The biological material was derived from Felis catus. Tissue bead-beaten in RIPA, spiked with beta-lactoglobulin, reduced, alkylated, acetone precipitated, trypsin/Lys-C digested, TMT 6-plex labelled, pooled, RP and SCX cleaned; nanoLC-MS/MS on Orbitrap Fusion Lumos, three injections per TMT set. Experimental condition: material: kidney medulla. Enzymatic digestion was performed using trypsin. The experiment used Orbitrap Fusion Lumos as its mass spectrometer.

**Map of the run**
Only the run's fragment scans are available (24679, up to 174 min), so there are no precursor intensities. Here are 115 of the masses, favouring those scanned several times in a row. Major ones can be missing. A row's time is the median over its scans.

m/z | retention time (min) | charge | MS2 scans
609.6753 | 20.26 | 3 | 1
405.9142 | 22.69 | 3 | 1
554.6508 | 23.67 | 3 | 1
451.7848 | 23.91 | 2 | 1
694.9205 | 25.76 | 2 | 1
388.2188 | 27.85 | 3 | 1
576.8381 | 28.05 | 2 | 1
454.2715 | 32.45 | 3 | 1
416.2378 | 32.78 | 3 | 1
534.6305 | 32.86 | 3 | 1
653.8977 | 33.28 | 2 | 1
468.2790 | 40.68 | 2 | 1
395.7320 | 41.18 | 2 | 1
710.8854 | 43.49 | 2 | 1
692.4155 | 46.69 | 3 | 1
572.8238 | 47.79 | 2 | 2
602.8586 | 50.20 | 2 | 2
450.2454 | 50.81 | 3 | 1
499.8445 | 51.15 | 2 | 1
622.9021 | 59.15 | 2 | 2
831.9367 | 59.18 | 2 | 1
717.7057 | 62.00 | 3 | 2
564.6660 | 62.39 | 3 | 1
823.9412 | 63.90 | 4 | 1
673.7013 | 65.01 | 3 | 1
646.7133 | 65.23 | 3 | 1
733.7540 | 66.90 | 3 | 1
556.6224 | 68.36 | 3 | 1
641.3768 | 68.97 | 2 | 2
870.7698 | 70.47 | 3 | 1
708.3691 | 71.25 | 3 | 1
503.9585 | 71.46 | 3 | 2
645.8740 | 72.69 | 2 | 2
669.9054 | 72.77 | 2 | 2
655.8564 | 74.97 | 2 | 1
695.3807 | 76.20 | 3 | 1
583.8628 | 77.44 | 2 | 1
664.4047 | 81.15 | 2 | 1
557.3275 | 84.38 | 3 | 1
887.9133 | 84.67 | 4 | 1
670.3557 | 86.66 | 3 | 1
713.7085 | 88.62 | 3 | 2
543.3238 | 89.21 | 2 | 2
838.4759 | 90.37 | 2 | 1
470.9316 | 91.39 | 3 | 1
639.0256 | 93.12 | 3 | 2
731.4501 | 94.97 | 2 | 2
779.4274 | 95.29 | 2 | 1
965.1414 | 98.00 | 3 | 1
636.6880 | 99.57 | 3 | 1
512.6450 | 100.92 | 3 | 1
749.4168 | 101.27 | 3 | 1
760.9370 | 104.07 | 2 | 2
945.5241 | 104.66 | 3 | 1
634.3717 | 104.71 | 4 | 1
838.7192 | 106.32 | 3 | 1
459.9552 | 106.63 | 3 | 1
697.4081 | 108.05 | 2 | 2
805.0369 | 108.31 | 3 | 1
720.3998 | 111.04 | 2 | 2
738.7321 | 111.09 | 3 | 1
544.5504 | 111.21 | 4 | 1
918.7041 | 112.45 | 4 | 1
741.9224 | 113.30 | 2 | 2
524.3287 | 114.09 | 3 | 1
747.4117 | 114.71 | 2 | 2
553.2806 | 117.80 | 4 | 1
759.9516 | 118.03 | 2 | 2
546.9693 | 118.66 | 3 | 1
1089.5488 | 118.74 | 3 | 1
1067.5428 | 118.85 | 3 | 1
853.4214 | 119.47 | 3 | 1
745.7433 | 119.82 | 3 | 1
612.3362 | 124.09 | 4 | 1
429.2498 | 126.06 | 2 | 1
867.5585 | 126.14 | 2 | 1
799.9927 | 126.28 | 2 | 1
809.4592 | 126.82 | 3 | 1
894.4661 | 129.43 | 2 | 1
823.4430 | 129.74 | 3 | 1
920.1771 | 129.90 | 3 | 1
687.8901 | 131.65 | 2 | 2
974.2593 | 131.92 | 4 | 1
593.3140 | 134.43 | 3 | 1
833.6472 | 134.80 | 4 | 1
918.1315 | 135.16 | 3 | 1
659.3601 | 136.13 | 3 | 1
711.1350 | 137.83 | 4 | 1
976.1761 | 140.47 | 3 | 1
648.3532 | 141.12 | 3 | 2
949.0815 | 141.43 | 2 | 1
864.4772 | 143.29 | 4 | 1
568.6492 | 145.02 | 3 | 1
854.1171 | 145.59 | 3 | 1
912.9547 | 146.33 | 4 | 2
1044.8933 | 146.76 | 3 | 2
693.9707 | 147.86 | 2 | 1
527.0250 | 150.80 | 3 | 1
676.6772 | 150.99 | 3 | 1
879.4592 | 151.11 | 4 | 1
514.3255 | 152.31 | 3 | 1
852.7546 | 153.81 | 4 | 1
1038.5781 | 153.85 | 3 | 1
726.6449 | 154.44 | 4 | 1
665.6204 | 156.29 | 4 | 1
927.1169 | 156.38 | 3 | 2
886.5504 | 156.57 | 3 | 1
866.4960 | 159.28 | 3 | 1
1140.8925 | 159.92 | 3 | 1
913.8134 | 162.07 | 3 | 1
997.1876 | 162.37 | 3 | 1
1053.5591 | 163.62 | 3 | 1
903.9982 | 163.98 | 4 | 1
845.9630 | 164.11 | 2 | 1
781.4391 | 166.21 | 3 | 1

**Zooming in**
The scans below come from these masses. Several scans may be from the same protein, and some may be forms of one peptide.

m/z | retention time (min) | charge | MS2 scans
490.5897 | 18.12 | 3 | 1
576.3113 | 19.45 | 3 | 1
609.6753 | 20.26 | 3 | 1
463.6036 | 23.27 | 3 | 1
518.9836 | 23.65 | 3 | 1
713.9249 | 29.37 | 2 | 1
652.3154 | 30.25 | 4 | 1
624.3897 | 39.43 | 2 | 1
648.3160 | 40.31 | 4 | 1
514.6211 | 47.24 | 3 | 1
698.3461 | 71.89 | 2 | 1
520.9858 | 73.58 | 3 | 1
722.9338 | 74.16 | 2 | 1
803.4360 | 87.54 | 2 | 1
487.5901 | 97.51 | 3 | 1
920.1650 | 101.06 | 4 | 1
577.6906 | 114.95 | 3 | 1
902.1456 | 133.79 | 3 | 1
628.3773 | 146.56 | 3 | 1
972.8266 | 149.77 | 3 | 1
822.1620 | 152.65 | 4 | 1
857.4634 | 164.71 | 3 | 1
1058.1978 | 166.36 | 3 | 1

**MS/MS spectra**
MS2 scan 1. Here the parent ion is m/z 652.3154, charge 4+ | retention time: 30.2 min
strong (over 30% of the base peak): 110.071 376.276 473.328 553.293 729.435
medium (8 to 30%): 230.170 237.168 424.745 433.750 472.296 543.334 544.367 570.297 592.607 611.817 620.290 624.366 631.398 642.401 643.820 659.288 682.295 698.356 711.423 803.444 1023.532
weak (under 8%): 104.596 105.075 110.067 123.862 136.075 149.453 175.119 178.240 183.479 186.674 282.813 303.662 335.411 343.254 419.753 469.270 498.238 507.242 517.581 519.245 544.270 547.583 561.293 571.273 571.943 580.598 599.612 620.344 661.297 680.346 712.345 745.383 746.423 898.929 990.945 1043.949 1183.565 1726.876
Annotated peaks:
| m/z | ion |
|---|---|
| 376.28 | y(1) +K[TMT6plex] |
| 473.33 | y(2) +P |
| 237.17 | y(2)(2+) |
| 544.37 | y(3) +A |
| 631.40 | y(4) +S |
| 746.42 | y(5) +D |
| 803.44 | y(6) +G |
| 1023.53 | y(8) +GY |
| 1183.57 | y(9) +C[Carbamidomethyl] |
| 343.25 | b(1) +[TMT6plex]-L |
| 472.30 | b(2) +E |
| 543.33 | b(3) +A |
| 642.40 | b(4) +V |
| 729.44 | b(5) +S |
| 433.75 | b(6)(2+) +H |
| 469.27 | b(7)(2+) +A |
| 570.30 | b(9)(2+) +SD |
| 643.82 | b(10)(2+) +M[Oxidation] |
| 712.35 | b(11)(2+) +H |
| 547.58 | b(13)(3+) +C[Carbamidomethyl]G |
| 659.29 | b(16)(3+) +YGD |
| 711.42 | b(5)-H2O |
| 424.75 | b(6)-H2O(2+) |
| 561.29 | b(9)-H2O(2+) |
| 110.07 | Imm-H |
| 136.08 | Imm-Y |
| 230.17 | whole tag |
Putative peptide: [TMT6plex]-LEAVSHASDM[Oxidation]HC[Carbamidomethyl]GYGDSAPK[TMT6plex]
ID confidence: 0.99
Runners-up: none close
Source protein: Adenylyl cyclase-associated protein (CAP1, A0ABI8AJ08)

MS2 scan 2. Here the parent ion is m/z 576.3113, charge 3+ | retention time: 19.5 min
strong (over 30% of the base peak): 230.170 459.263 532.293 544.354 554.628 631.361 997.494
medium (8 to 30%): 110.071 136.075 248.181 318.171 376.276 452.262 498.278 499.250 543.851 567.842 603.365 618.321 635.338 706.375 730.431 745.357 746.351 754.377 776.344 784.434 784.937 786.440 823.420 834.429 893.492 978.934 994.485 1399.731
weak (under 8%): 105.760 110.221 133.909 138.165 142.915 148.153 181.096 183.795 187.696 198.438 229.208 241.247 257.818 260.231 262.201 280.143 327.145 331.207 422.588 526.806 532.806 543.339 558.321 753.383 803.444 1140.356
Annotated peaks:
| m/z | ion |
|---|---|
| 498.28 | y(4) |
| 635.34 | y(5) +H |
| 318.17 | y(5)(2+) |
| 706.38 | y(6) +A |
| 834.43 | y(7) +Q |
| 997.49 | y(8) +Y |
| 499.25 | y(8)(2+) |
| 532.29 | b(3) +[TMT6plex]-STN |
| 631.36 | b(4) +V |
| 730.43 | b(5) +V |
| 893.49 | b(6) +Y |
| 603.37 | a(4) |
| 110.07 | Imm-H |
| 136.08 | Imm-Y |
| 230.17 | whole tag |
Putative peptide: [TMT6plex]-STNVVYQAHHVSR
ID confidence: 0.99
Runners-up: none close
Source protein: 3'-phosphoadenosine 5'-phosphosulfate synthase 2 (PAPSS2, A0ABI7WD07)

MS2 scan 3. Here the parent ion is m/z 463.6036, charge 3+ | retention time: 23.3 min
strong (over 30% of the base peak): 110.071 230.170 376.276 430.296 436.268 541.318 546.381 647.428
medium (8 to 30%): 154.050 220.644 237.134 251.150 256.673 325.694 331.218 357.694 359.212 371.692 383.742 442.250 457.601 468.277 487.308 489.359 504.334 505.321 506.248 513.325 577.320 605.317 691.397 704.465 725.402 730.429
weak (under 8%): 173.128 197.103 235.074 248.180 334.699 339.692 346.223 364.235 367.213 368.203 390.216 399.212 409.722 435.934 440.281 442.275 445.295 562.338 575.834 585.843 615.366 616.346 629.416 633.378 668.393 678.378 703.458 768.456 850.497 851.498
Annotated peaks:
| m/z | ion |
|---|---|
| 376.28 | y(1) +K[TMT6plex] |
| 489.36 | y(2) +L |
| 546.38 | y(3) +G |
| 647.43 | y(4) +T |
| 359.21 | b(1) +[TMT6plex]-E |
| 506.25 | b(2) +M[Oxidation] |
| 605.32 | b(3) +V |
| 371.69 | b(4)(2+) +H |
| 629.42 | y(4)-H2O |
| 383.74 | y(5)-H2O(2+) |
| 442.25 | b(2)-CH4SO |
| 541.32 | b(3)-CH4SO |
| 678.38 | b(4)-CH4SO |
| 331.22 | a(1) |
| 577.32 | a(3) |
| 457.60 | prec-H2O(3+) |
| 237.13 | int(VH) |
| 110.07 | Imm-H |
| 230.17 | whole tag |
Putative peptide: [TMT6plex]-EM[Oxidation]VHTGLK[TMT6plex]
ID confidence: 0.99
Runners-up: none close
Source protein: Adenylyl cyclase-associated protein (CAP1, A0ABI8AJ08)

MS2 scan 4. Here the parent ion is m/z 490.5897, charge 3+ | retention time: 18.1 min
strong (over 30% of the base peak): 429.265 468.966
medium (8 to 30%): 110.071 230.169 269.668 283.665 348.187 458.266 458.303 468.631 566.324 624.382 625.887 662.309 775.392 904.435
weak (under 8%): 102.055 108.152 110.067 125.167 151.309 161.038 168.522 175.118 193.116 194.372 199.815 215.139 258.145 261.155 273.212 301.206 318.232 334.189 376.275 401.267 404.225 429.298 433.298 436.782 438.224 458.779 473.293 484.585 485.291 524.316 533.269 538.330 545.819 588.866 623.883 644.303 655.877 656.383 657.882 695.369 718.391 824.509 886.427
Annotated peaks:
| m/z | ion |
|---|---|
| 175.12 | y(1) +R |
| 404.23 | y(3) +QT |
| 533.27 | y(4) +E |
| 662.31 | y(5) +E |
| 775.39 | y(6) +L |
| 904.44 | y(7) +E |
| 301.21 | b(1) +[TMT6plex]-A |
| 429.27 | b(2) +Q |
| 566.32 | b(3) +H |
| 283.67 | b(3)(2+) |
| 695.37 | b(4) +E |
| 348.19 | b(4)(2+) |
| 644.30 | y(5)-H2O |
| 886.43 | y(7)-H2O |
| 273.21 | a(1) |
| 401.27 | a(2) |
| 538.33 | a(3) |
| 484.59 | prec-H2O(3+) |
| 102.06 | Imm-E |
| 110.07 | Imm-H |
| 230.17 | whole tag |
Putative peptide: [TMT6plex]-AQHELEEQTR
ID confidence: 0.99
Runners-up: none close
Source protein: FERM domain-containing protein (MSN, A0ABI7X2K5)

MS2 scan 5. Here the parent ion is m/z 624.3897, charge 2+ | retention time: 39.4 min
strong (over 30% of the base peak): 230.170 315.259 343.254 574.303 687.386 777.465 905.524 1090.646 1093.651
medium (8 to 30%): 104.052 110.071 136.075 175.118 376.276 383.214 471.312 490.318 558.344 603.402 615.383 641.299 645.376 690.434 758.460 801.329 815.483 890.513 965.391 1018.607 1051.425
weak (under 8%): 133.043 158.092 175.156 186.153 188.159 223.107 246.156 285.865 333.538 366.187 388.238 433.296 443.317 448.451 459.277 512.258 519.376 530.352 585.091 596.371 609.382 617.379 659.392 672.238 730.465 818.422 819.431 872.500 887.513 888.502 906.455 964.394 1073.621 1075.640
Annotated peaks:
| m/z | ion |
|---|---|
| 376.28 | y(1) +K[TMT6plex] |
| 433.30 | y(2) +G |
| 490.32 | y(3) +G |
| 603.40 | y(4) +L |
| 690.43 | y(5) +S |
| 777.47 | y(6) +S |
| 905.52 | y(7) +Q |
| 343.25 | b(1) +[TMT6plex]-I |
| 471.31 | b(2) +Q |
| 558.34 | b(3) +S |
| 645.38 | b(4) +S |
| 758.46 | b(5) +L |
| 815.48 | b(6) +G |
| 872.50 | b(7) +G |
| 887.51 | y(7)-H2O |
| 888.50 | y(7)-NH3 |
| 315.26 | a(1) |
| 443.32 | a(2) |
| 530.35 | a(3) |
| 617.38 | a(4) |
| 730.47 | a(5) |
| 615.38 | prec-H2O(2+) |
| 230.17 | whole tag |
Putative peptide: [TMT6plex]-IQSSLGGK[TMT6plex]
ID confidence: 0.99
Runners-up: none close
Source protein: Long-chain-fatty-acid--CoA ligase (ACSL1, A0ABI7X0R7)

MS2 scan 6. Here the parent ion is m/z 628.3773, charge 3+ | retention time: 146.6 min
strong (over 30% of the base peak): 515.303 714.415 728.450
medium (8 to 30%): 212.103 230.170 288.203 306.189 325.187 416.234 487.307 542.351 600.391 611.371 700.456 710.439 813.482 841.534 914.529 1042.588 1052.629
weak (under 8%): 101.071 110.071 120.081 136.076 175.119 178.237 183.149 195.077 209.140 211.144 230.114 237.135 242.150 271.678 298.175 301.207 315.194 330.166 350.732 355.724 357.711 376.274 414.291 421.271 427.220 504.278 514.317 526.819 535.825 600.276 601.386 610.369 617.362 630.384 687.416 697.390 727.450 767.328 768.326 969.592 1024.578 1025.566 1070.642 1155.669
Annotated peaks:
| m/z | ion |
|---|---|
| 175.12 | y(1) +R |
| 288.20 | y(2) +L |
| 504.28 | y(4) +SE |
| 617.36 | y(5) +L |
| 714.42 | y(6) +P |
| 357.71 | y(6)(2+) |
| 813.48 | y(7) +V |
| 914.53 | y(8) +T |
| 1042.59 | y(9) +Q |
| 1155.67 | y(10) +L |
| 301.21 | b(1) +[TMT6plex]-A |
| 414.29 | b(2) +L |
| 542.35 | b(3) +Q |
| 728.45 | b(5) +SV |
| 841.53 | b(6) +L |
| 969.59 | b(7) +Q |
| 1070.64 | b(8) +T |
| 697.39 | y(6)-NH3 |
| 1024.58 | y(9)-H2O |
| 1025.57 | y(9)-NH3 |
| 611.37 | b(4)-H2O |
| 710.44 | b(5)-H2O |
| 1052.63 | b(8)-H2O |
| 700.46 | a(5) |
| 183.15 | int(PL-CO) |
| 211.14 | int(PL) |
| 212.10 | int(QT-H2O) |
| 230.11 | int(QT) |
| 242.15 | int(LQ) |
| 298.18 | int(TVP) |
| 330.17 | int(LSE) |
| 427.22 | int(PLSE) |
| 101.07 | Imm-Q |
| 230.17 | whole tag |
Putative peptide: [TMT6plex]-ALQSVLQTVPLSELR
ID confidence: 0.99
Runners-up: none close
Source protein: 26S proteasome non-ATPase regulatory subunit 5 (PSMD5, A0ABI7X074)

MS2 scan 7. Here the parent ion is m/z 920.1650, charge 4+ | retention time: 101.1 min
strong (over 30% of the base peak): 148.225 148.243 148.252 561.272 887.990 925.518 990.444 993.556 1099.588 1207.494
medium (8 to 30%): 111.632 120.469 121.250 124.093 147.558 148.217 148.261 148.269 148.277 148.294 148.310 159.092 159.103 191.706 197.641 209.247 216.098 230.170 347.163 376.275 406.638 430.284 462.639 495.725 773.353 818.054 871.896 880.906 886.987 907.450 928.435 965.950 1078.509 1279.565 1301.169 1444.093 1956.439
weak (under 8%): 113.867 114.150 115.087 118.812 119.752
Annotated peaks:
| m/z | ion |
|---|---|
| 990.44 | y(9) |
| 495.73 | y(9)(2+) |
| 1207.49 | y(11) +GC[Carbamidomethyl] |
| 430.28 | b(2) +[TMT6plex]-LS |
| 907.45 | b(6) |
| 1279.57 | b(9) +C[Carbamidomethyl]PD |
| 880.91 | b(14)(2+) |
| 965.95 | b(16)(2+) +LG |
| 1078.51 | b(18)(2+) +PQ |
| 871.90 | b(14)-H2O(2+) |
| 928.44 | b(15)-H2O(2+) |
| 216.10 | int(GAS) |
| 159.09 | Imm-W |
| 230.17 | whole tag |
Putative peptide: [TMT6plex]-LSPYGC[Carbamidomethyl]C[Carbamidomethyl]PDGHTVSLGPQWQGC[Carbamidomethyl]PGASC[Carbamidomethyl]QQSR as its M+1 isotope
ID confidence: 0.90
Runners-up: none close
Source protein: Papilin, proteoglycan like sulfated glycoprotein (PAPLN, A0ABI7ZKJ8)

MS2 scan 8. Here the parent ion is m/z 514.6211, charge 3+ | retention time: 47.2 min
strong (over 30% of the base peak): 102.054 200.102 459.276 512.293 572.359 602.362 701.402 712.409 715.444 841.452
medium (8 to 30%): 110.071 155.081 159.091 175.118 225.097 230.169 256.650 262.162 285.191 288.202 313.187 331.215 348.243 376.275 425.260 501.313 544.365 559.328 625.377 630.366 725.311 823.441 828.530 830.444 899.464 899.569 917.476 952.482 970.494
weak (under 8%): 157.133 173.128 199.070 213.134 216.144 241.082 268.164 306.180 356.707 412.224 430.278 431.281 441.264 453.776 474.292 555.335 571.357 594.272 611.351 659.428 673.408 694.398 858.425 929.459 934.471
Annotated peaks:
| m/z | ion |
|---|---|
| 175.12 | y(1) +R |
| 288.20 | y(2) +I |
| 425.26 | y(3) +H |
| 213.13 | y(3)(2+) |
| 512.29 | y(4) +S |
| 256.65 | y(4)(2+) |
| 625.38 | y(5) +I |
| 712.41 | y(6) +S |
| 356.71 | y(6)(2+) |
| 841.45 | y(7) +E |
| 970.49 | y(8) +E |
| 331.22 | b(1) +[TMT6plex]-T |
| 459.28 | b(2) +Q |
| 572.36 | b(3) +L |
| 701.40 | b(4) +E |
| 830.44 | b(5) +E |
| 917.48 | b(6) +S |
| 694.40 | y(6)-H2O |
| 823.44 | y(7)-H2O |
| 412.22 | y(7)-H2O(2+) |
| 952.48 | y(8)-H2O |
| 441.26 | b(2)-H2O |
| 555.34 | b(3)-NH3 |
| 899.46 | b(6)-H2O |
| 431.28 | a(2) |
| 544.37 | a(3) |
| 673.41 | a(4) |
| 225.10 | int(SH) |
| 102.05 | Imm-E |
| 110.07 | Imm-H |
| 230.17 | whole tag |
Putative peptide: [TMT6plex]-TQLEESISHIR
ID confidence: 0.99
Runners-up: none close
Source protein: MICOS complex subunit (APOO, A0ABI7VXA9)

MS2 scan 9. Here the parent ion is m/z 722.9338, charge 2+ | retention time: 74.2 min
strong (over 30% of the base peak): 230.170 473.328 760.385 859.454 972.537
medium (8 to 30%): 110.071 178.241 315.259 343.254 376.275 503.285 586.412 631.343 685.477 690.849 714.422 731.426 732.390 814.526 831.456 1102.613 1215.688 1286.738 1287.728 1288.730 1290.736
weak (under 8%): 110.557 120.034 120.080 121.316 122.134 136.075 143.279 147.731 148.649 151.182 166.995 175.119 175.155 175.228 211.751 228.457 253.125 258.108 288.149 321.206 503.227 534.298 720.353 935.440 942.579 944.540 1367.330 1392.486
Annotated peaks:
| m/z | ion |
|---|---|
| 376.28 | y(1) +K[TMT6plex] |
| 473.33 | y(2) +P |
| 586.41 | y(3) +L |
| 685.48 | y(4) +V |
| 814.53 | y(5) +E |
| 942.58 | y(6) +Q |
| 1102.61 | y(7) +C[Carbamidomethyl] |
| 343.25 | b(1) +[TMT6plex]-I |
| 503.29 | b(2) +C[Carbamidomethyl] |
| 631.34 | b(3) +Q |
| 760.39 | b(4) +E |
| 859.45 | b(5) +V |
| 972.54 | b(6) +L |
| 315.26 | a(1) |
| 732.39 | a(4) |
| 831.46 | a(5) |
| 944.54 | a(6) |
| 714.42 | prec-NH3(2+) |
| 258.11 | int(QE) |
| 230.17 | whole tag |
Putative peptide: [TMT6plex]-IC[Carbamidomethyl]QEVLPK[TMT6plex]
ID confidence: 0.99
Runners-up: none close
Source protein: NIPSNAP domain-containing protein (NIPSNAP2, A0ABI7XNY6)

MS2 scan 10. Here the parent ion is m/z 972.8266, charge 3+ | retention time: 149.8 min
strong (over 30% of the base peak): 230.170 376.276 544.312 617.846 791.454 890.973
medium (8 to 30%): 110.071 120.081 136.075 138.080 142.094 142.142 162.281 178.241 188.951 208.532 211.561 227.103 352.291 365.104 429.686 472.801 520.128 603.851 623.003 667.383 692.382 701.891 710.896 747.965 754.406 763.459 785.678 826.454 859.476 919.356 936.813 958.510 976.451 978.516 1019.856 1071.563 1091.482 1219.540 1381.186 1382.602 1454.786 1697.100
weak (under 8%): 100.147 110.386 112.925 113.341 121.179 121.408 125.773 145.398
Annotated peaks:
| m/z | ion |
|---|---|
| 976.45 | y(7) |
| 1091.48 | y(8) +D |
| 1219.54 | y(9) +Q |
| 1382.60 | y(10) +Y |
| 544.31 | b(5)(2+) |
| 617.85 | b(6)(2+) +F |
| 667.38 | b(7)(2+) +V |
| 710.90 | b(8)(2+) +S |
| 701.89 | b(8)-H2O(2+) |
| 120.08 | Imm-F |
| 136.08 | Imm-Y |
| 230.17 | whole tag |
Putative peptide: [TMT6plex]-K[TMT6plex]EQQDFVSLYQDFENFYTR as its M+1 isotope
ID confidence: 0.90
Runners-up: none close
Source protein: Aminotransferase class I/classII large domain-containing protein (SPTLC2, A0ABI7ZT58)

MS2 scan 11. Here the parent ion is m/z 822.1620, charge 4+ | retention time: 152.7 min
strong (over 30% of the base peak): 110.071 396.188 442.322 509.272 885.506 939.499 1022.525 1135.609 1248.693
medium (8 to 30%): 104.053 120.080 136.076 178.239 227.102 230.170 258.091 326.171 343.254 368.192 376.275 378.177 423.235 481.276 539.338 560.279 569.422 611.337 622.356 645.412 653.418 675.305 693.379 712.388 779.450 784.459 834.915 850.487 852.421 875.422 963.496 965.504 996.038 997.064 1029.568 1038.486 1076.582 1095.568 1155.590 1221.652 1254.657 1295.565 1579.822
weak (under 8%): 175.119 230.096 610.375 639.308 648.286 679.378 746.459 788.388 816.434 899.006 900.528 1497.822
Annotated peaks:
| m/z | ion |
|---|---|
| 175.12 | y(1) +R |
| 560.28 | y(5) |
| 675.31 | y(6) +D |
| 788.39 | y(7) +L |
| 875.42 | y(8) +S |
| 1038.49 | y(9) +Y |
| 1295.57 | y(11) +PC[Carbamidomethyl] |
| 648.29 | y(11)(2+) |
| 779.45 | b(5) |
| 850.49 | b(6) +A |
| 1221.65 | b(9) +LEE |
| 939.50 | b(15)(2+) |
| 996.04 | b(16)(2+) +I |
| 110.07 | Imm-H |
| 120.08 | Imm-F |
| 136.08 | Imm-Y |
| 230.17 | whole tag |
Putative peptide: [TMT6plex]-TTISFALEEYLVSHGIPC[Carbamidomethyl]YSLDGDNVR
ID confidence: 0.90
Runners-up: none close
Source protein: 3'-phosphoadenosine 5'-phosphosulfate synthase 2 (PAPSS2, A0ABI7WD07)

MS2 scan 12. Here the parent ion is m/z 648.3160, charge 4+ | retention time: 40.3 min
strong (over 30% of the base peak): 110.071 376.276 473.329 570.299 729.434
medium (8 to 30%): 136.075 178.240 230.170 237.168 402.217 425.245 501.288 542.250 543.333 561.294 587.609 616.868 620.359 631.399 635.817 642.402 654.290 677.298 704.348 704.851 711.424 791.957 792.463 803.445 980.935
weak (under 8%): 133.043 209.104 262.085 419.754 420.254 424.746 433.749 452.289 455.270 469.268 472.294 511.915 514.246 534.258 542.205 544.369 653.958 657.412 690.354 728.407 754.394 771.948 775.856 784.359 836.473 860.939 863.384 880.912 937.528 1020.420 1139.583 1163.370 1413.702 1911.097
Compared with scan 1, the neutral mass is about 16.00 Da lighter. Recurring here: scan 1's b(7)(2+), b(9)(2+), y(1), y(2), y(2)(2+), y(3), y(4) and y(6). Moved by the same mass, divided by the ion's charge: that scan's b(10)(2+) to 635.82, b(11)(2+) to 704.35, b(13)(3+) to 542.25, b(16)(3+) to 653.96.
Annotated peaks:
| m/z | ion |
|---|---|
| 376.28 | y(1) +K[TMT6plex] |
| 473.33 | y(2) +P |
| 237.17 | y(2)(2+) |
| 544.37 | y(3) +A |
| 631.40 | y(4) +S |
| 803.45 | y(6) +GD |
| 472.29 | b(2) +[TMT6plex]-LE |
| 543.33 | b(3) +A |
| 642.40 | b(4) +V |
| 729.43 | b(5) +S |
| 433.75 | b(6)(2+) +H |
| 937.53 | b(7) +A |
| 469.27 | b(7)(2+) |
| 1139.58 | b(9) +SD |
| 570.30 | b(9)(2+) |
| 635.82 | b(10)(2+) +M |
| 704.35 | b(11)(2+) +H |
| 784.36 | b(12)(2+) +C[Carbamidomethyl] |
| 542.25 | b(13)(3+) +G |
| 653.96 | b(16)(3+) +YGD |
| 728.41 | y(5)-H2O |
| 711.42 | b(5)-H2O |
| 424.75 | b(6)-H2O(2+) |
| 561.29 | b(9)-H2O(2+) |
| 209.10 | int(HA) |
| 110.07 | Imm-H |
| 133.04 | Imm-C(cam) |
| 136.08 | Imm-Y |
| 230.17 | whole tag |
| 425.25 | b(6)-H2O(2+)+i |
| 704.85 | b(11)(2+)+i |
Putative peptide: [TMT6plex]-LEAVSHASDMHC[Carbamidomethyl]GYGDSAPK[TMT6plex]
ID confidence: 0.99
Runners-up: none close
Source protein: Adenylyl cyclase-associated protein (CAP1, A0ABI8AJ08)

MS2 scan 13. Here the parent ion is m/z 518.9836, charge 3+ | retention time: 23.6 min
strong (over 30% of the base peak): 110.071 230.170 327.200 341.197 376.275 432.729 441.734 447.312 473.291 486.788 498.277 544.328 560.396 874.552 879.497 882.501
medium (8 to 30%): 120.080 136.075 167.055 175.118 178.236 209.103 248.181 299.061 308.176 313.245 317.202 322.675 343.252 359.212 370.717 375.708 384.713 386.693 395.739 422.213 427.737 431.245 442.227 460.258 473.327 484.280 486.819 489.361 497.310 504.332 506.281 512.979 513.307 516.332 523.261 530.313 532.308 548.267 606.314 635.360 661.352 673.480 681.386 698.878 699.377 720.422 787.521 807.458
Annotated peaks:
| m/z | ion |
|---|---|
| 376.28 | y(1) +K[TMT6plex] |
| 447.31 | y(2) +A |
| 560.40 | y(3) +L |
| 673.48 | y(4) +L |
| 787.52 | y(5) +N |
| 874.55 | y(6) +S |
| 473.29 | b(2) +K[TMT6plex]D |
| 544.33 | b(3) +A |
| 681.39 | b(4) +H |
| 341.20 | b(4)(2+) |
| 384.71 | b(5)(2+) +S |
| 441.73 | b(6)(2+) +N |
| 498.28 | b(7)(2+) +L |
| 375.71 | b(5)-H2O(2+) |
| 432.73 | b(6)-H2O(2+) |
| 516.33 | a(3) |
| 512.98 | prec-H2O(3+) |
| 513.31 | prec-NH3(3+) |
| 209.10 | int(AH) |
| 110.07 | Imm-H |
| 230.17 | whole tag |
Putative peptide: K[TMT6plex]DAHSNLLAK[TMT6plex]
ID confidence: 0.55
Runners-up: [TMT6plex]-KDAHSNLLAK[TMT6plex] 0.40
The peaks do not settle the modification site.
Source protein: NIPSNAP domain-containing protein (NIPSNAP2, A0ABI7XNY6)

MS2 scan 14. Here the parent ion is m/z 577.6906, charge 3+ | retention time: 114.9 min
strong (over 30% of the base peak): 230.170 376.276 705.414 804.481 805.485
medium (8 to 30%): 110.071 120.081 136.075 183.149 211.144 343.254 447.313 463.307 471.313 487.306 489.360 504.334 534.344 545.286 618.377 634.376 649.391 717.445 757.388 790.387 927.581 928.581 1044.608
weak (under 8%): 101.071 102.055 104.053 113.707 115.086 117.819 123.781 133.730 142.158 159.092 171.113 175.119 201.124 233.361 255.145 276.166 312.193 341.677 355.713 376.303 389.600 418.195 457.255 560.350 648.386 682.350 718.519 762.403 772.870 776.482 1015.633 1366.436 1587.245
Annotated peaks:
| m/z | ion |
|---|---|
| 376.28 | y(1) +K[TMT6plex] |
| 504.33 | y(2) +Q |
| 618.38 | y(3) +N |
| 717.45 | y(4) +V |
| 927.58 | y(6) +PI |
| 343.25 | b(1) +[TMT6plex]-L |
| 471.31 | b(2) +Q |
| 634.38 | b(3) +Y |
| 705.41 | b(4) +A |
| 804.48 | b(5) +V |
| 487.31 | y(2)-NH3 |
| 776.48 | a(5) |
| 171.11 | int(AV) |
| 183.15 | int(PI-CO) |
| 211.14 | int(PI) |
| 101.07 | Imm-Q |
| 136.08 | Imm-Y |
| 230.17 | whole tag |
| 928.58 | y(6)+i |
Putative peptide: [TMT6plex]-LQYAVPIVNQK[TMT6plex]
ID confidence: 0.99
Runners-up: none close
Source protein: Kinesin family member 13B (KIF13B, A0ABI7YWQ4)

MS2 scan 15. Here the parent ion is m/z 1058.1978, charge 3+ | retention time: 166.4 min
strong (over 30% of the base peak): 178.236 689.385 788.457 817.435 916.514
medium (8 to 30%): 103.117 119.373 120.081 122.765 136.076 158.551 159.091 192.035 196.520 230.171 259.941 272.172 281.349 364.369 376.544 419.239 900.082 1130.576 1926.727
Annotated peaks:
| m/z | ion |
|---|---|
| 272.17 | y(2) +PR |
| 419.24 | y(3) +F |
| 817.44 | y(7) |
| 1130.58 | y(10) +QNA |
| 689.39 | b(4) |
| 788.46 | b(5) +V |
| 916.51 | b(6) +Q |
| 120.08 | Imm-F |
| 136.08 | Imm-Y |
| 159.09 | Imm-W |
| 230.17 | whole tag |
Putative peptide: [TMT6plex]-MQSLVQWGLDSYEYLQNAPPGFFPR
ID confidence: 0.90
Runners-up: none close
Source protein: MICOS complex subunit (APOO, A0ABI7VXA9)

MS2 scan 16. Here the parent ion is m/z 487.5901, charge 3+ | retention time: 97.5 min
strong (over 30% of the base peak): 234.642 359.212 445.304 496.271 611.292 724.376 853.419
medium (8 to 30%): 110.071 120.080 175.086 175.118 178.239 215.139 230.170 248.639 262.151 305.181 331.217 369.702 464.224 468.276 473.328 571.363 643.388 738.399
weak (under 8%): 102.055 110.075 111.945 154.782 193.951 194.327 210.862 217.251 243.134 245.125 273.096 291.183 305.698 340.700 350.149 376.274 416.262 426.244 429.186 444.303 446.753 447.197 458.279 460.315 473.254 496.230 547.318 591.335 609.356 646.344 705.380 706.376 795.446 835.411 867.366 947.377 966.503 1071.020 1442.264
Annotated peaks: none
Putative peptide: none found

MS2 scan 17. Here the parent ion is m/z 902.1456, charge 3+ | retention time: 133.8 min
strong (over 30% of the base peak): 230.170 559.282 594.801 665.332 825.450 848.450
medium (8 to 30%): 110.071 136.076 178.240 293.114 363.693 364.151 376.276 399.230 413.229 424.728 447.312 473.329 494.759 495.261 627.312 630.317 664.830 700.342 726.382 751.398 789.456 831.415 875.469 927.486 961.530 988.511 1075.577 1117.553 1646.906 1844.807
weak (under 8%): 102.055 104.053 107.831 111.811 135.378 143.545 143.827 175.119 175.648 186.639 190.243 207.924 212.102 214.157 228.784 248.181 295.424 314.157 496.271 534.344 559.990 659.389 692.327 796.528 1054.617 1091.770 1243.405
Annotated peaks:
| m/z | ion |
|---|---|
| 376.28 | y(1) +K[TMT6plex] |
| 447.31 | y(2) +A |
| 534.34 | y(3) +S |
| 751.40 | y(5) +GC[Carbamidomethyl] |
| 848.45 | y(6) +P |
| 424.73 | y(6)(2+) |
| 961.53 | y(7) +L |
| 1075.58 | y(8) +N |
| 496.27 | b(2) +[TMT6plex]-HE |
| 627.31 | b(3) +M |
| 314.16 | b(3)(2+) |
| 726.38 | b(4) +V |
| 363.69 | b(4)(2+) |
| 825.45 | b(5) +V |
| 413.23 | b(5)(2+) |
| 988.51 | b(6) +Y |
| 494.76 | b(6)(2+) |
| 1117.55 | b(7) +E |
| 559.28 | b(7)(2+) |
| 594.80 | b(8)(2+) +A |
| 630.32 | b(9)(2+) +A |
| 831.42 | y(6)-NH3 |
| 664.83 | b(10)-H2O(2+) |
| 700.34 | b(11)-H2O(2+) |
| 293.11 | int(YE) |
| 364.15 | int(YEA) |
| 102.06 | Imm-E |
| 104.05 | Imm-M |
| 110.07 | Imm-H |
| 136.08 | Imm-Y |
| 230.17 | whole tag |
| 495.26 | b(6)(2+)+i |
Putative peptide: [TMT6plex]-HEMVVYEAASAIVNLPGC[Carbamidomethyl]SAK[TMT6plex]
ID confidence: 0.99
Runners-up: none close
Source protein: Coatomer subunit gamma (COPG1, A0ABI7WWD7)

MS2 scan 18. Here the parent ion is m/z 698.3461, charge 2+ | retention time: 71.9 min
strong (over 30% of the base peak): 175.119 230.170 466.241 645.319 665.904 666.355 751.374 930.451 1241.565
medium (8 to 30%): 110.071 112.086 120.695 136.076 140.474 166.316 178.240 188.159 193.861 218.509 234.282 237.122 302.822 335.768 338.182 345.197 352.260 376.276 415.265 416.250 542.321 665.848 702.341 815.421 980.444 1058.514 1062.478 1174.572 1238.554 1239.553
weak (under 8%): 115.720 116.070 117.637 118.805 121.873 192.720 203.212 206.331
Annotated peaks:
| m/z | ion |
|---|---|
| 175.12 | y(1) +R |
| 338.18 | y(2) +Y |
| 466.24 | y(3) +Q |
| 751.37 | y(6) +GLD |
| 980.44 | y(8) +ND |
| 416.25 | b(1) +[TMT6plex]-W |
| 645.32 | b(3) +ND |
| 702.34 | b(4) +G |
| 815.42 | b(5) +L |
| 930.45 | b(6) +D |
| 1058.51 | b(7) +Q |
| 112.09 | Imm-R-NH3 |
| 136.08 | Imm-Y |
| 230.17 | whole tag |
Putative peptide: [TMT6plex]-WNDGLDQYR
ID confidence: 0.99
Runners-up: none close
Source protein: 3'-phosphoadenosine 5'-phosphosulfate synthase 2 (PAPSS2, A0ABI7WD07)

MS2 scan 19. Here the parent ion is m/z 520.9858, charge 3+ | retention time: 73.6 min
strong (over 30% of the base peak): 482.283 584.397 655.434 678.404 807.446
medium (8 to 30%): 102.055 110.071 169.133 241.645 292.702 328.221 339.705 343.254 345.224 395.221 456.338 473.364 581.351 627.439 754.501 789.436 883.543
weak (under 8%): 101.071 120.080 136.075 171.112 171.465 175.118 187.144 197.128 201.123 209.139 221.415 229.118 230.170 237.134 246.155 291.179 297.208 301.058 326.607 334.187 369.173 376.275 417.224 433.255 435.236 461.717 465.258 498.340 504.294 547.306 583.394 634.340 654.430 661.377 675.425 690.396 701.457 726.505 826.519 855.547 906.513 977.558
Annotated peaks:
| m/z | ion |
|---|---|
| 175.12 | y(1) +R |
| 246.16 | y(2) +A |
| 345.22 | y(3) +V |
| 482.28 | y(4) +H |
| 241.65 | y(4)(2+) |
| 581.35 | y(5) +V |
| 291.18 | y(5)(2+) |
| 678.40 | y(6) +P |
| 339.71 | y(6)(2+) |
| 807.45 | y(7) +E |
| 906.51 | y(8) +V |
| 977.56 | y(9) +A |
| 343.25 | b(1) +[TMT6plex]-L |
| 456.34 | b(2) +L |
| 584.40 | b(3) +Q |
| 655.43 | b(4) +A |
| 754.50 | b(5) +V |
| 883.54 | b(6) +E |
| 465.26 | y(4)-NH3 |
| 661.38 | y(6)-NH3 |
| 789.44 | y(7)-H2O |
| 395.22 | y(7)-H2O(2+) |
| 627.44 | a(4) |
| 726.51 | a(5) |
| 855.55 | a(6) |
| 169.13 | int(PV-CO) |
| 171.11 | int(AV) |
| 197.13 | int(PV) |
| 201.12 | int(VE-CO) |
| 209.14 | int(VH-CO) |
| 229.12 | int(VE) |
| 237.13 | int(VH) |
| 334.19 | int(PVH) |
| 433.26 | int(PVHV) |
| 504.29 | int(PVHVA) |
| 101.07 | Imm-Q |
| 102.06 | Imm-E |
| 110.07 | Imm-H |
| 230.17 | whole tag |
Putative peptide: [TMT6plex]-LLQAVEPVHVAR
ID confidence: 0.99
Runners-up: none close
Source protein: 26S proteasome non-ATPase regulatory subunit 5 (PSMD5, A0ABI7X074)

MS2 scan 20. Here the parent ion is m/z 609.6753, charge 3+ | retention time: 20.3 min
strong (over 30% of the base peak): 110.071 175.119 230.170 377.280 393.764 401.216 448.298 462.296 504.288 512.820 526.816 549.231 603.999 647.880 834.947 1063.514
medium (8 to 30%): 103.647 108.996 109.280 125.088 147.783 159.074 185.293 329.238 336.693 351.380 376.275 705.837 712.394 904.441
Relative to scan 4, the neutral mass is about 357.26 Da heavier. Shared peaks include that scan's y(1) and y(7). Moved by the same mass, divided by the ion's charge: scan 4's b(3)(2+) to 462.30 (b(4)(2+) here), b(4)(2+) to 526.82 (b(5)(2+) here).
Annotated peaks:
| m/z | ion |
|---|---|
| 175.12 | y(1) +R |
| 904.44 | y(7) |
| 393.76 | b(3)(2+) +[TMT6plex]-K[TMT6plex]AQ |
| 462.30 | b(4)(2+) +H |
| 526.82 | b(5)(2+) +E |
| 647.88 | b(7)(2+) +LE |
| 712.39 | b(8)(2+) +E |
| 604.00 | prec-NH3(3+) |
| 110.07 | Imm-H |
| 230.17 | whole tag |
Putative peptide: [TMT6plex]-K[TMT6plex]AQHELEEQTR
ID confidence: 0.99
Runners-up: none close
Source protein: FERM domain-containing protein (MSN, A0ABI7X2K5)

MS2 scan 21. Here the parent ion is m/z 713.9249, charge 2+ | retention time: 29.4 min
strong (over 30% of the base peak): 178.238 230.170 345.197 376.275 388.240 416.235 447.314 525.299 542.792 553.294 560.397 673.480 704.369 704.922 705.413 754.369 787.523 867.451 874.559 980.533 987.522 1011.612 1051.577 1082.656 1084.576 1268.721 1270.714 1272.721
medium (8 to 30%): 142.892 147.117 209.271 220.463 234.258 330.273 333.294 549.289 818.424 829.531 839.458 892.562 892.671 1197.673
Annotated peaks:
| m/z | ion |
|---|---|
| 376.28 | y(1) +K[TMT6plex] |
| 447.31 | y(2) +A |
| 560.40 | y(3) +L |
| 673.48 | y(4) +L |
| 787.52 | y(5) +N |
| 874.56 | y(6) +S |
| 1011.61 | y(7) +H |
| 1082.66 | y(8) +A |
| 345.20 | b(1) +[TMT6plex]-D |
| 416.24 | b(2) +A |
| 553.29 | b(3) +H |
| 754.37 | b(5) +SN |
| 867.45 | b(6) +L |
| 980.53 | b(7) +L |
| 1051.58 | b(8) +A |
| 388.24 | a(2) |
| 525.30 | a(3) |
| 839.46 | a(6) |
| 704.92 | prec-H2O(2+) |
| 705.41 | prec-NH3(2+) |
| 230.17 | whole tag |
Putative peptide: [TMT6plex]-DAHSNLLAK[TMT6plex]
ID confidence: 0.99
Runners-up: none close
Source protein: NIPSNAP domain-containing protein (NIPSNAP2, A0ABI7XNY6)

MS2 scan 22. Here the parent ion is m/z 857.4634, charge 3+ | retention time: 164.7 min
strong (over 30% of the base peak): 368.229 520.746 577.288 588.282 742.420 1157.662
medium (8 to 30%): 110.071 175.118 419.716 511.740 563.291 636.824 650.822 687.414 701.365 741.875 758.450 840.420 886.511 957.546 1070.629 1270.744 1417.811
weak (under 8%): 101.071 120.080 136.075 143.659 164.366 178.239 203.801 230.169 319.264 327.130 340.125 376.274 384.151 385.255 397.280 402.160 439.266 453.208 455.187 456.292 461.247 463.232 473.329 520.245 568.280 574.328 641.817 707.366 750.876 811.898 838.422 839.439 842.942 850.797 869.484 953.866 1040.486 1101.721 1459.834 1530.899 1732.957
Annotated peaks:
| m/z | ion |
|---|---|
| 175.12 | y(1) +R |
| 461.25 | y(5) |
| 574.33 | y(6) +L |
| 687.41 | y(7) +L |
| 758.45 | y(8) +A |
| 886.51 | y(9) +Q |
| 957.55 | y(10) +A |
| 1070.63 | y(11) +I |
| 1157.66 | y(12) +S |
| 1270.74 | y(13) +I |
| 1417.81 | y(14) +F |
| 1530.90 | y(15) +L |
| 1732.96 | y(17) +SD |
| 588.28 | b(4) |
| 701.37 | b(5) +I |
| 838.42 | b(6) +H |
| 419.72 | b(6)(2+) |
| 463.23 | b(7)(2+) +S |
| 1040.49 | b(8) +D |
| 520.75 | b(8)(2+) |
| 577.29 | b(9)(2+) +L |
| 650.82 | b(10)(2+) +F |
| 707.37 | b(11)(2+) +I |
| 750.88 | b(12)(2+) +S |
| 842.94 | b(14)(2+) +IA |
| 869.48 | y(9)-NH3 |
| 511.74 | b(8)-H2O(2+) |
| 568.28 | b(9)-H2O(2+) |
| 641.82 | b(10)-H2O(2+) |
| 741.88 | b(12)-H2O(2+) |
| 340.13 | int(HSD) |
| 453.21 | int(DIHS) |
| 101.07 | Imm-Q |
| 110.07 | Imm-H |
| 120.08 | Imm-F |
| 230.17 | whole tag |
Putative peptide: [TMT6plex]-DGADIHSDLFISIAQALLGGTAR
ID confidence: 0.99
Runners-up: none close
Source protein: DnaJ heat shock protein family (Hsp40) member A3 (DNAJA3, A0ABI7WH61)

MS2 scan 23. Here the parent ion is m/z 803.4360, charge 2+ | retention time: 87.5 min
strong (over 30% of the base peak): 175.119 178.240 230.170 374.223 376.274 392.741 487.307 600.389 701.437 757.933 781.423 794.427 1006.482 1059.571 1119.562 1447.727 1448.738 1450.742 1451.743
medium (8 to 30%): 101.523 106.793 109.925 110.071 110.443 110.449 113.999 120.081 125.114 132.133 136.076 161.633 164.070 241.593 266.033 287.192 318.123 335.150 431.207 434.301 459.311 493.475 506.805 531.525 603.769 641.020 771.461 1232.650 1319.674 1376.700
Annotated peaks:
| m/z | ion |
|---|---|
| 175.12 | y(1) +R |
| 335.15 | y(2) +C[Carbamidomethyl] |
| 1006.48 | y(8) |
| 1119.56 | y(9) +I |
| 1232.65 | y(10) +I |
| 1319.67 | y(11) +S |
| 287.19 | b(1) +[TMT6plex]-G |
| 374.22 | b(2) +S |
| 487.31 | b(3) +I |
| 600.39 | b(4) +I |
| 701.44 | b(5) +T |
| 1059.57 | b(8) +TPC[Carbamidomethyl] |
| 318.12 | y(2)-NH3 |
| 431.21 | y(3)-NH3 |
| 459.31 | a(3) |
| 794.43 | prec-H2O(2+) |
| 230.17 | whole tag |
Putative peptide: [TMT6plex]-GSIITTPC[Carbamidomethyl]VIC[Carbamidomethyl]R
ID confidence: 0.99
Runners-up: none close
Source protein: DnaJ heat shock protein family (Hsp40) member A3 (DNAJA3, A0ABI7WH61)

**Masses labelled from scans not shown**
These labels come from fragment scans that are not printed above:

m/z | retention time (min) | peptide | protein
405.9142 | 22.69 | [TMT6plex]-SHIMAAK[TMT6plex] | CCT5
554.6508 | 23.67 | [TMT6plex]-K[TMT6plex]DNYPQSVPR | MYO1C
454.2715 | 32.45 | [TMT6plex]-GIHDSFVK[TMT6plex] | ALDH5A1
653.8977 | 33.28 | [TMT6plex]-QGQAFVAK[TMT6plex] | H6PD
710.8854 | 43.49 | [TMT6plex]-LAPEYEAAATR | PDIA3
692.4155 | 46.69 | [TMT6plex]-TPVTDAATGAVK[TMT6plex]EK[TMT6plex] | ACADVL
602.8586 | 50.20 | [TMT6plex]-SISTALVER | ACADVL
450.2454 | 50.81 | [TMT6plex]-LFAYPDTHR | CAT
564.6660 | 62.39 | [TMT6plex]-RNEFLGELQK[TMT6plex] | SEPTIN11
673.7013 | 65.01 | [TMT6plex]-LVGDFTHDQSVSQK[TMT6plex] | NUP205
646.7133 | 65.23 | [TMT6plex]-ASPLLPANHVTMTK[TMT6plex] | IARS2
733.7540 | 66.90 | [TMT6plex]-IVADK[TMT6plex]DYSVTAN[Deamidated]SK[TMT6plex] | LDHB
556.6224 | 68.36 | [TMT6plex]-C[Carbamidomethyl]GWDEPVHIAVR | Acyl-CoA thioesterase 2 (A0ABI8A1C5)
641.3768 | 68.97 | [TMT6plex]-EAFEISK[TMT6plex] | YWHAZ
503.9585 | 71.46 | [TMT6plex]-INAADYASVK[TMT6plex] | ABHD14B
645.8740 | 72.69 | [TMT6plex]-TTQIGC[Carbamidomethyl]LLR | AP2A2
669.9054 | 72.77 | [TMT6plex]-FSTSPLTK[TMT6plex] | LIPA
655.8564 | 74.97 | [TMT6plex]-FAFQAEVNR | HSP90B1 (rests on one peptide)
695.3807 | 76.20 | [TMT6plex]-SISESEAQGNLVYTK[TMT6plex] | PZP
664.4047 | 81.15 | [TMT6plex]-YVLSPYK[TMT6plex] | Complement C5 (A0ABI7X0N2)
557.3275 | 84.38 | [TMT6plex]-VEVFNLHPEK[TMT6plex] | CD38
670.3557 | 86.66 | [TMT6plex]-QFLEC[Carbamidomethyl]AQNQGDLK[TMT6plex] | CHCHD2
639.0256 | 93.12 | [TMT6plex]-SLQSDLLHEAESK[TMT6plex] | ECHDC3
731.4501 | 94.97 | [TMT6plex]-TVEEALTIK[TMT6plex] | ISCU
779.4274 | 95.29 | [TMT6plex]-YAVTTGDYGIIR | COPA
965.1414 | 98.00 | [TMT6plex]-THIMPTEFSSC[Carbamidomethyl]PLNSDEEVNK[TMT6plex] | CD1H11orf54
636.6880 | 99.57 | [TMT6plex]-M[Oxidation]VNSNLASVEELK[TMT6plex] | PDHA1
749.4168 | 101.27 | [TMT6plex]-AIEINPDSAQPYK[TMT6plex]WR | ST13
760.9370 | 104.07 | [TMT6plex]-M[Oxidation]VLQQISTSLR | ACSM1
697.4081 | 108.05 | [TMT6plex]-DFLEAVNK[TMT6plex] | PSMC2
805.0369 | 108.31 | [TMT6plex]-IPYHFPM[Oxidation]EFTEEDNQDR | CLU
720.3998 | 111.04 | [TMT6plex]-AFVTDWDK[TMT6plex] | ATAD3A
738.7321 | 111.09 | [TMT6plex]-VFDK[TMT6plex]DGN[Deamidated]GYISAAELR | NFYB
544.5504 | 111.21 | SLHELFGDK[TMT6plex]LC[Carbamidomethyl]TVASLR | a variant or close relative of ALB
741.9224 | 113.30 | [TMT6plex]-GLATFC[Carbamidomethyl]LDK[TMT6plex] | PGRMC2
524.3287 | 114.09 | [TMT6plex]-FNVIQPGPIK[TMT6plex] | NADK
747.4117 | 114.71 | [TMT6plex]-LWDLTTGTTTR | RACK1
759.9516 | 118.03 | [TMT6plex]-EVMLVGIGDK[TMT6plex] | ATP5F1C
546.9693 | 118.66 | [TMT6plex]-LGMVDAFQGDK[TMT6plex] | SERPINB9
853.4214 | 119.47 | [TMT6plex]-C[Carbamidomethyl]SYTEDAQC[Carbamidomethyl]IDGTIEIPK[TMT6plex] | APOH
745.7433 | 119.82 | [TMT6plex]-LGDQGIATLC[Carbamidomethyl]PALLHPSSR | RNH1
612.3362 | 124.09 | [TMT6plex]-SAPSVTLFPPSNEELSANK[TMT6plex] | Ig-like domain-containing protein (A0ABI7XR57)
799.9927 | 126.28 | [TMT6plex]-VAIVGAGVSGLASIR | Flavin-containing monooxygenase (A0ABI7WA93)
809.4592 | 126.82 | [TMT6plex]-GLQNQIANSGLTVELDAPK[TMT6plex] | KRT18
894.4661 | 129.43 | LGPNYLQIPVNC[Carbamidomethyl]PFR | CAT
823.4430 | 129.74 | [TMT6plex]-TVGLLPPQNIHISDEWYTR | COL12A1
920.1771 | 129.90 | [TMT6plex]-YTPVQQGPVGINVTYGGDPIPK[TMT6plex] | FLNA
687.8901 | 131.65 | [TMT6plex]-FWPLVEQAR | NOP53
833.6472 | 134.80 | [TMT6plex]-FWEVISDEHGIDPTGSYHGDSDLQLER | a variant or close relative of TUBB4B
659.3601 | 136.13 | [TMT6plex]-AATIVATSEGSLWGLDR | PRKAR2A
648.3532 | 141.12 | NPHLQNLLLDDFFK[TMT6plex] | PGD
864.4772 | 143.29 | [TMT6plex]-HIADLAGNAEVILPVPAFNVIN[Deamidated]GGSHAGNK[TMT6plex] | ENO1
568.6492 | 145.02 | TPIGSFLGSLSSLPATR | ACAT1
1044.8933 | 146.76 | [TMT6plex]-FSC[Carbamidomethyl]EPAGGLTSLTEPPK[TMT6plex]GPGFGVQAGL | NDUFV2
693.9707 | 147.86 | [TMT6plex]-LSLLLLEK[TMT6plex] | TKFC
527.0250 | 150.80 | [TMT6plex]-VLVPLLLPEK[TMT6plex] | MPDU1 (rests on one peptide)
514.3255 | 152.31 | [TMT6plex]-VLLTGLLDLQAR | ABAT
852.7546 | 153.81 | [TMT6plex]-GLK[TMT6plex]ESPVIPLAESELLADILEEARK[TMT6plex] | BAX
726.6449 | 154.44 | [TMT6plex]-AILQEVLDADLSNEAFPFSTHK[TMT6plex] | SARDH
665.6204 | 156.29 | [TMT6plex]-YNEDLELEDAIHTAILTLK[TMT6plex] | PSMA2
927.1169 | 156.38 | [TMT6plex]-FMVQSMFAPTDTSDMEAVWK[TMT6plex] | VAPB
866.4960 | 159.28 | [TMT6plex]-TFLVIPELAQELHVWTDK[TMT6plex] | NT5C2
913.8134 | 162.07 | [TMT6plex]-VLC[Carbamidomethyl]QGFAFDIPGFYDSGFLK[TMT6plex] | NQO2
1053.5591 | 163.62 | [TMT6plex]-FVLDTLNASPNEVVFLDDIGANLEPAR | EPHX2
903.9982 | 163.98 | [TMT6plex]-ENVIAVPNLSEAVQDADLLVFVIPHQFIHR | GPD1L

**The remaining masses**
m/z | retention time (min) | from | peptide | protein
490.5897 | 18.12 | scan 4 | [TMT6plex]-AQHELEEQTR | MSN
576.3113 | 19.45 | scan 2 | [TMT6plex]-STNVVYQAHHVSR | PAPSS2
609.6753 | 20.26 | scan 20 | [TMT6plex]-K[TMT6plex]AQHELEEQTR | MSN
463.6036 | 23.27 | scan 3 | [TMT6plex]-EM[Oxidation]VHTGLK[TMT6plex] | CAP1
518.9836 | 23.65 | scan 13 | K[TMT6plex]DAHSNLLAK[TMT6plex] (site uncertain) | NIPSNAP2
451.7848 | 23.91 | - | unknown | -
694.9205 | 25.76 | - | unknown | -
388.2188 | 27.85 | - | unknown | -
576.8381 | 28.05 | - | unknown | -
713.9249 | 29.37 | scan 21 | [TMT6plex]-DAHSNLLAK[TMT6plex] | NIPSNAP2
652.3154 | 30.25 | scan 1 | [TMT6plex]-LEAVSHASDM[Oxidation]HC[Carbamidomethyl]GYGDSAPK[TMT6plex] | CAP1
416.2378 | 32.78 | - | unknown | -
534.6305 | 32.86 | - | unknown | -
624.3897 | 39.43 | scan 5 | [TMT6plex]-IQSSLGGK[TMT6plex] | ACSL1
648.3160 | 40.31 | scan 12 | [TMT6plex]-LEAVSHASDMHC[Carbamidomethyl]GYGDSAPK[TMT6plex] | CAP1
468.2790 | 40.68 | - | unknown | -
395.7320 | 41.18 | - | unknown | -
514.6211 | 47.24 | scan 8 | [TMT6plex]-TQLEESISHIR | APOO
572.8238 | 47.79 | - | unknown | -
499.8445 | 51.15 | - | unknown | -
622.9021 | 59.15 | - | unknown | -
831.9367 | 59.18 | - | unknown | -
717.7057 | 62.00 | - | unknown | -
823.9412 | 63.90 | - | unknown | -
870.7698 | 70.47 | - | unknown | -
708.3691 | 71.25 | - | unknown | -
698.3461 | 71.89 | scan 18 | [TMT6plex]-WNDGLDQYR | PAPSS2
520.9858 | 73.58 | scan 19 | [TMT6plex]-LLQAVEPVHVAR | PSMD5
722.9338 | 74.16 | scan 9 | [TMT6plex]-IC[Carbamidomethyl]QEVLPK[TMT6plex] | NIPSNAP2
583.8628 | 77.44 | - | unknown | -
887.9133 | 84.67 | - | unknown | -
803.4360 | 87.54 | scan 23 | [TMT6plex]-GSIITTPC[Carbamidomethyl]VIC[Carbamidomethyl]R | DNAJA3
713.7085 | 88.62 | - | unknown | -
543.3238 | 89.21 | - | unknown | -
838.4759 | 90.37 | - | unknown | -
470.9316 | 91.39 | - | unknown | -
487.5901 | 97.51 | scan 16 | unknown | -
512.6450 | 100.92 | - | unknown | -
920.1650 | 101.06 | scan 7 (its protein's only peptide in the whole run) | [TMT6plex]-LSPYGC[Carbamidomethyl]C[Carbamidomethyl]PDGHTVSLGPQWQGC[Carbamidomethyl]PGASC[Carbamidomethyl]QQSR as its M+1 isotope | PAPLN (rests on one peptide)
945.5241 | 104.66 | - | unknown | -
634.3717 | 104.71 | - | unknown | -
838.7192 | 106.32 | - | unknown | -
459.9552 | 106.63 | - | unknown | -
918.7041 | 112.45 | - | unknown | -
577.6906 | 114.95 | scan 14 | [TMT6plex]-LQYAVPIVNQK[TMT6plex] | KIF13B
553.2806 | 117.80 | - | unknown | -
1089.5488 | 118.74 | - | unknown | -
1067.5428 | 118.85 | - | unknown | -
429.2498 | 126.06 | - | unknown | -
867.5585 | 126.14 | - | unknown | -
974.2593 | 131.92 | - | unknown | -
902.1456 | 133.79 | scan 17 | [TMT6plex]-HEMVVYEAASAIVNLPGC[Carbamidomethyl]SAK[TMT6plex] | COPG1
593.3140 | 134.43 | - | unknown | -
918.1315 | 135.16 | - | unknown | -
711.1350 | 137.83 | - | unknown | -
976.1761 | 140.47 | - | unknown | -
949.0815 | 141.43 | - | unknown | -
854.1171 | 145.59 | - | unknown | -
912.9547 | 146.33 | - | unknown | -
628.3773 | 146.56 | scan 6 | [TMT6plex]-ALQSVLQTVPLSELR | PSMD5
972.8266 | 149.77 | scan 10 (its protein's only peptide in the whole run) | [TMT6plex]-K[TMT6plex]EQQDFVSLYQDFENFYTR as its M+1 isotope | SPTLC2 (rests on one peptide)
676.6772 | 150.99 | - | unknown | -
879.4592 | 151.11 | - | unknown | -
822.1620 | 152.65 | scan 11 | [TMT6plex]-TTISFALEEYLVSHGIPC[Carbamidomethyl]YSLDGDNVR | PAPSS2
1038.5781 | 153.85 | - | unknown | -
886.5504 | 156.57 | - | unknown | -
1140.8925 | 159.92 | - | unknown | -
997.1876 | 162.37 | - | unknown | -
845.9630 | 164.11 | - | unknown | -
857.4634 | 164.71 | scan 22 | [TMT6plex]-DGADIHSDLFISIAQALLGGTAR | DNAJA3
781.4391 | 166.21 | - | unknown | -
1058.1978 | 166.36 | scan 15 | [TMT6plex]-MQSLVQWGLDSYEYLQNAPPGFFPR | APOO

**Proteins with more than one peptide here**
- Scans 1, 3 and 12: 2 peptides of Adenylyl cyclase-associated protein (CAP1, A0ABI8AJ08). These scans cover residues 22-41 and 78-85 of its 479 residues.
- Scans 2, 11 and 18: 3 peptides of 3'-phosphoadenosine 5'-phosphosulfate synthase 2 (PAPSS2, A0ABI7WD07). These scans cover residues 26-38, 67-93 and 390-398 of its 626 residues.
- Scans 4 and 20: 2 peptides of FERM domain-containing protein (MSN, A0ABI7X2K5). These scans cover residues 436-446 of its 653 residues.
- Scans 6 and 19: 2 peptides of 26S proteasome non-ATPase regulatory subunit 5 (PSMD5, A0ABI7X074). These scans cover residues 24-38 and 71-82 of its 504 residues.
- Scans 8 and 15: 2 peptides of MICOS complex subunit (APOO, A0ABI7VXA9). These scans cover residues 76-86 and 107-131 of its 216 residues.
- Scans 9, 13 and 21: 3 peptides of NIPSNAP domain-containing protein (NIPSNAP2, A0ABI7XNY6). These scans cover residues 58-67 and 92-99 of its 286 residues.
- Scans 22 and 23: 2 peptides of DnaJ heat shock protein family (Hsp40) member A3 (DNAJA3, A0ABI7WH61). These scans cover residues 280-291 and 340-362 of its 478 residues.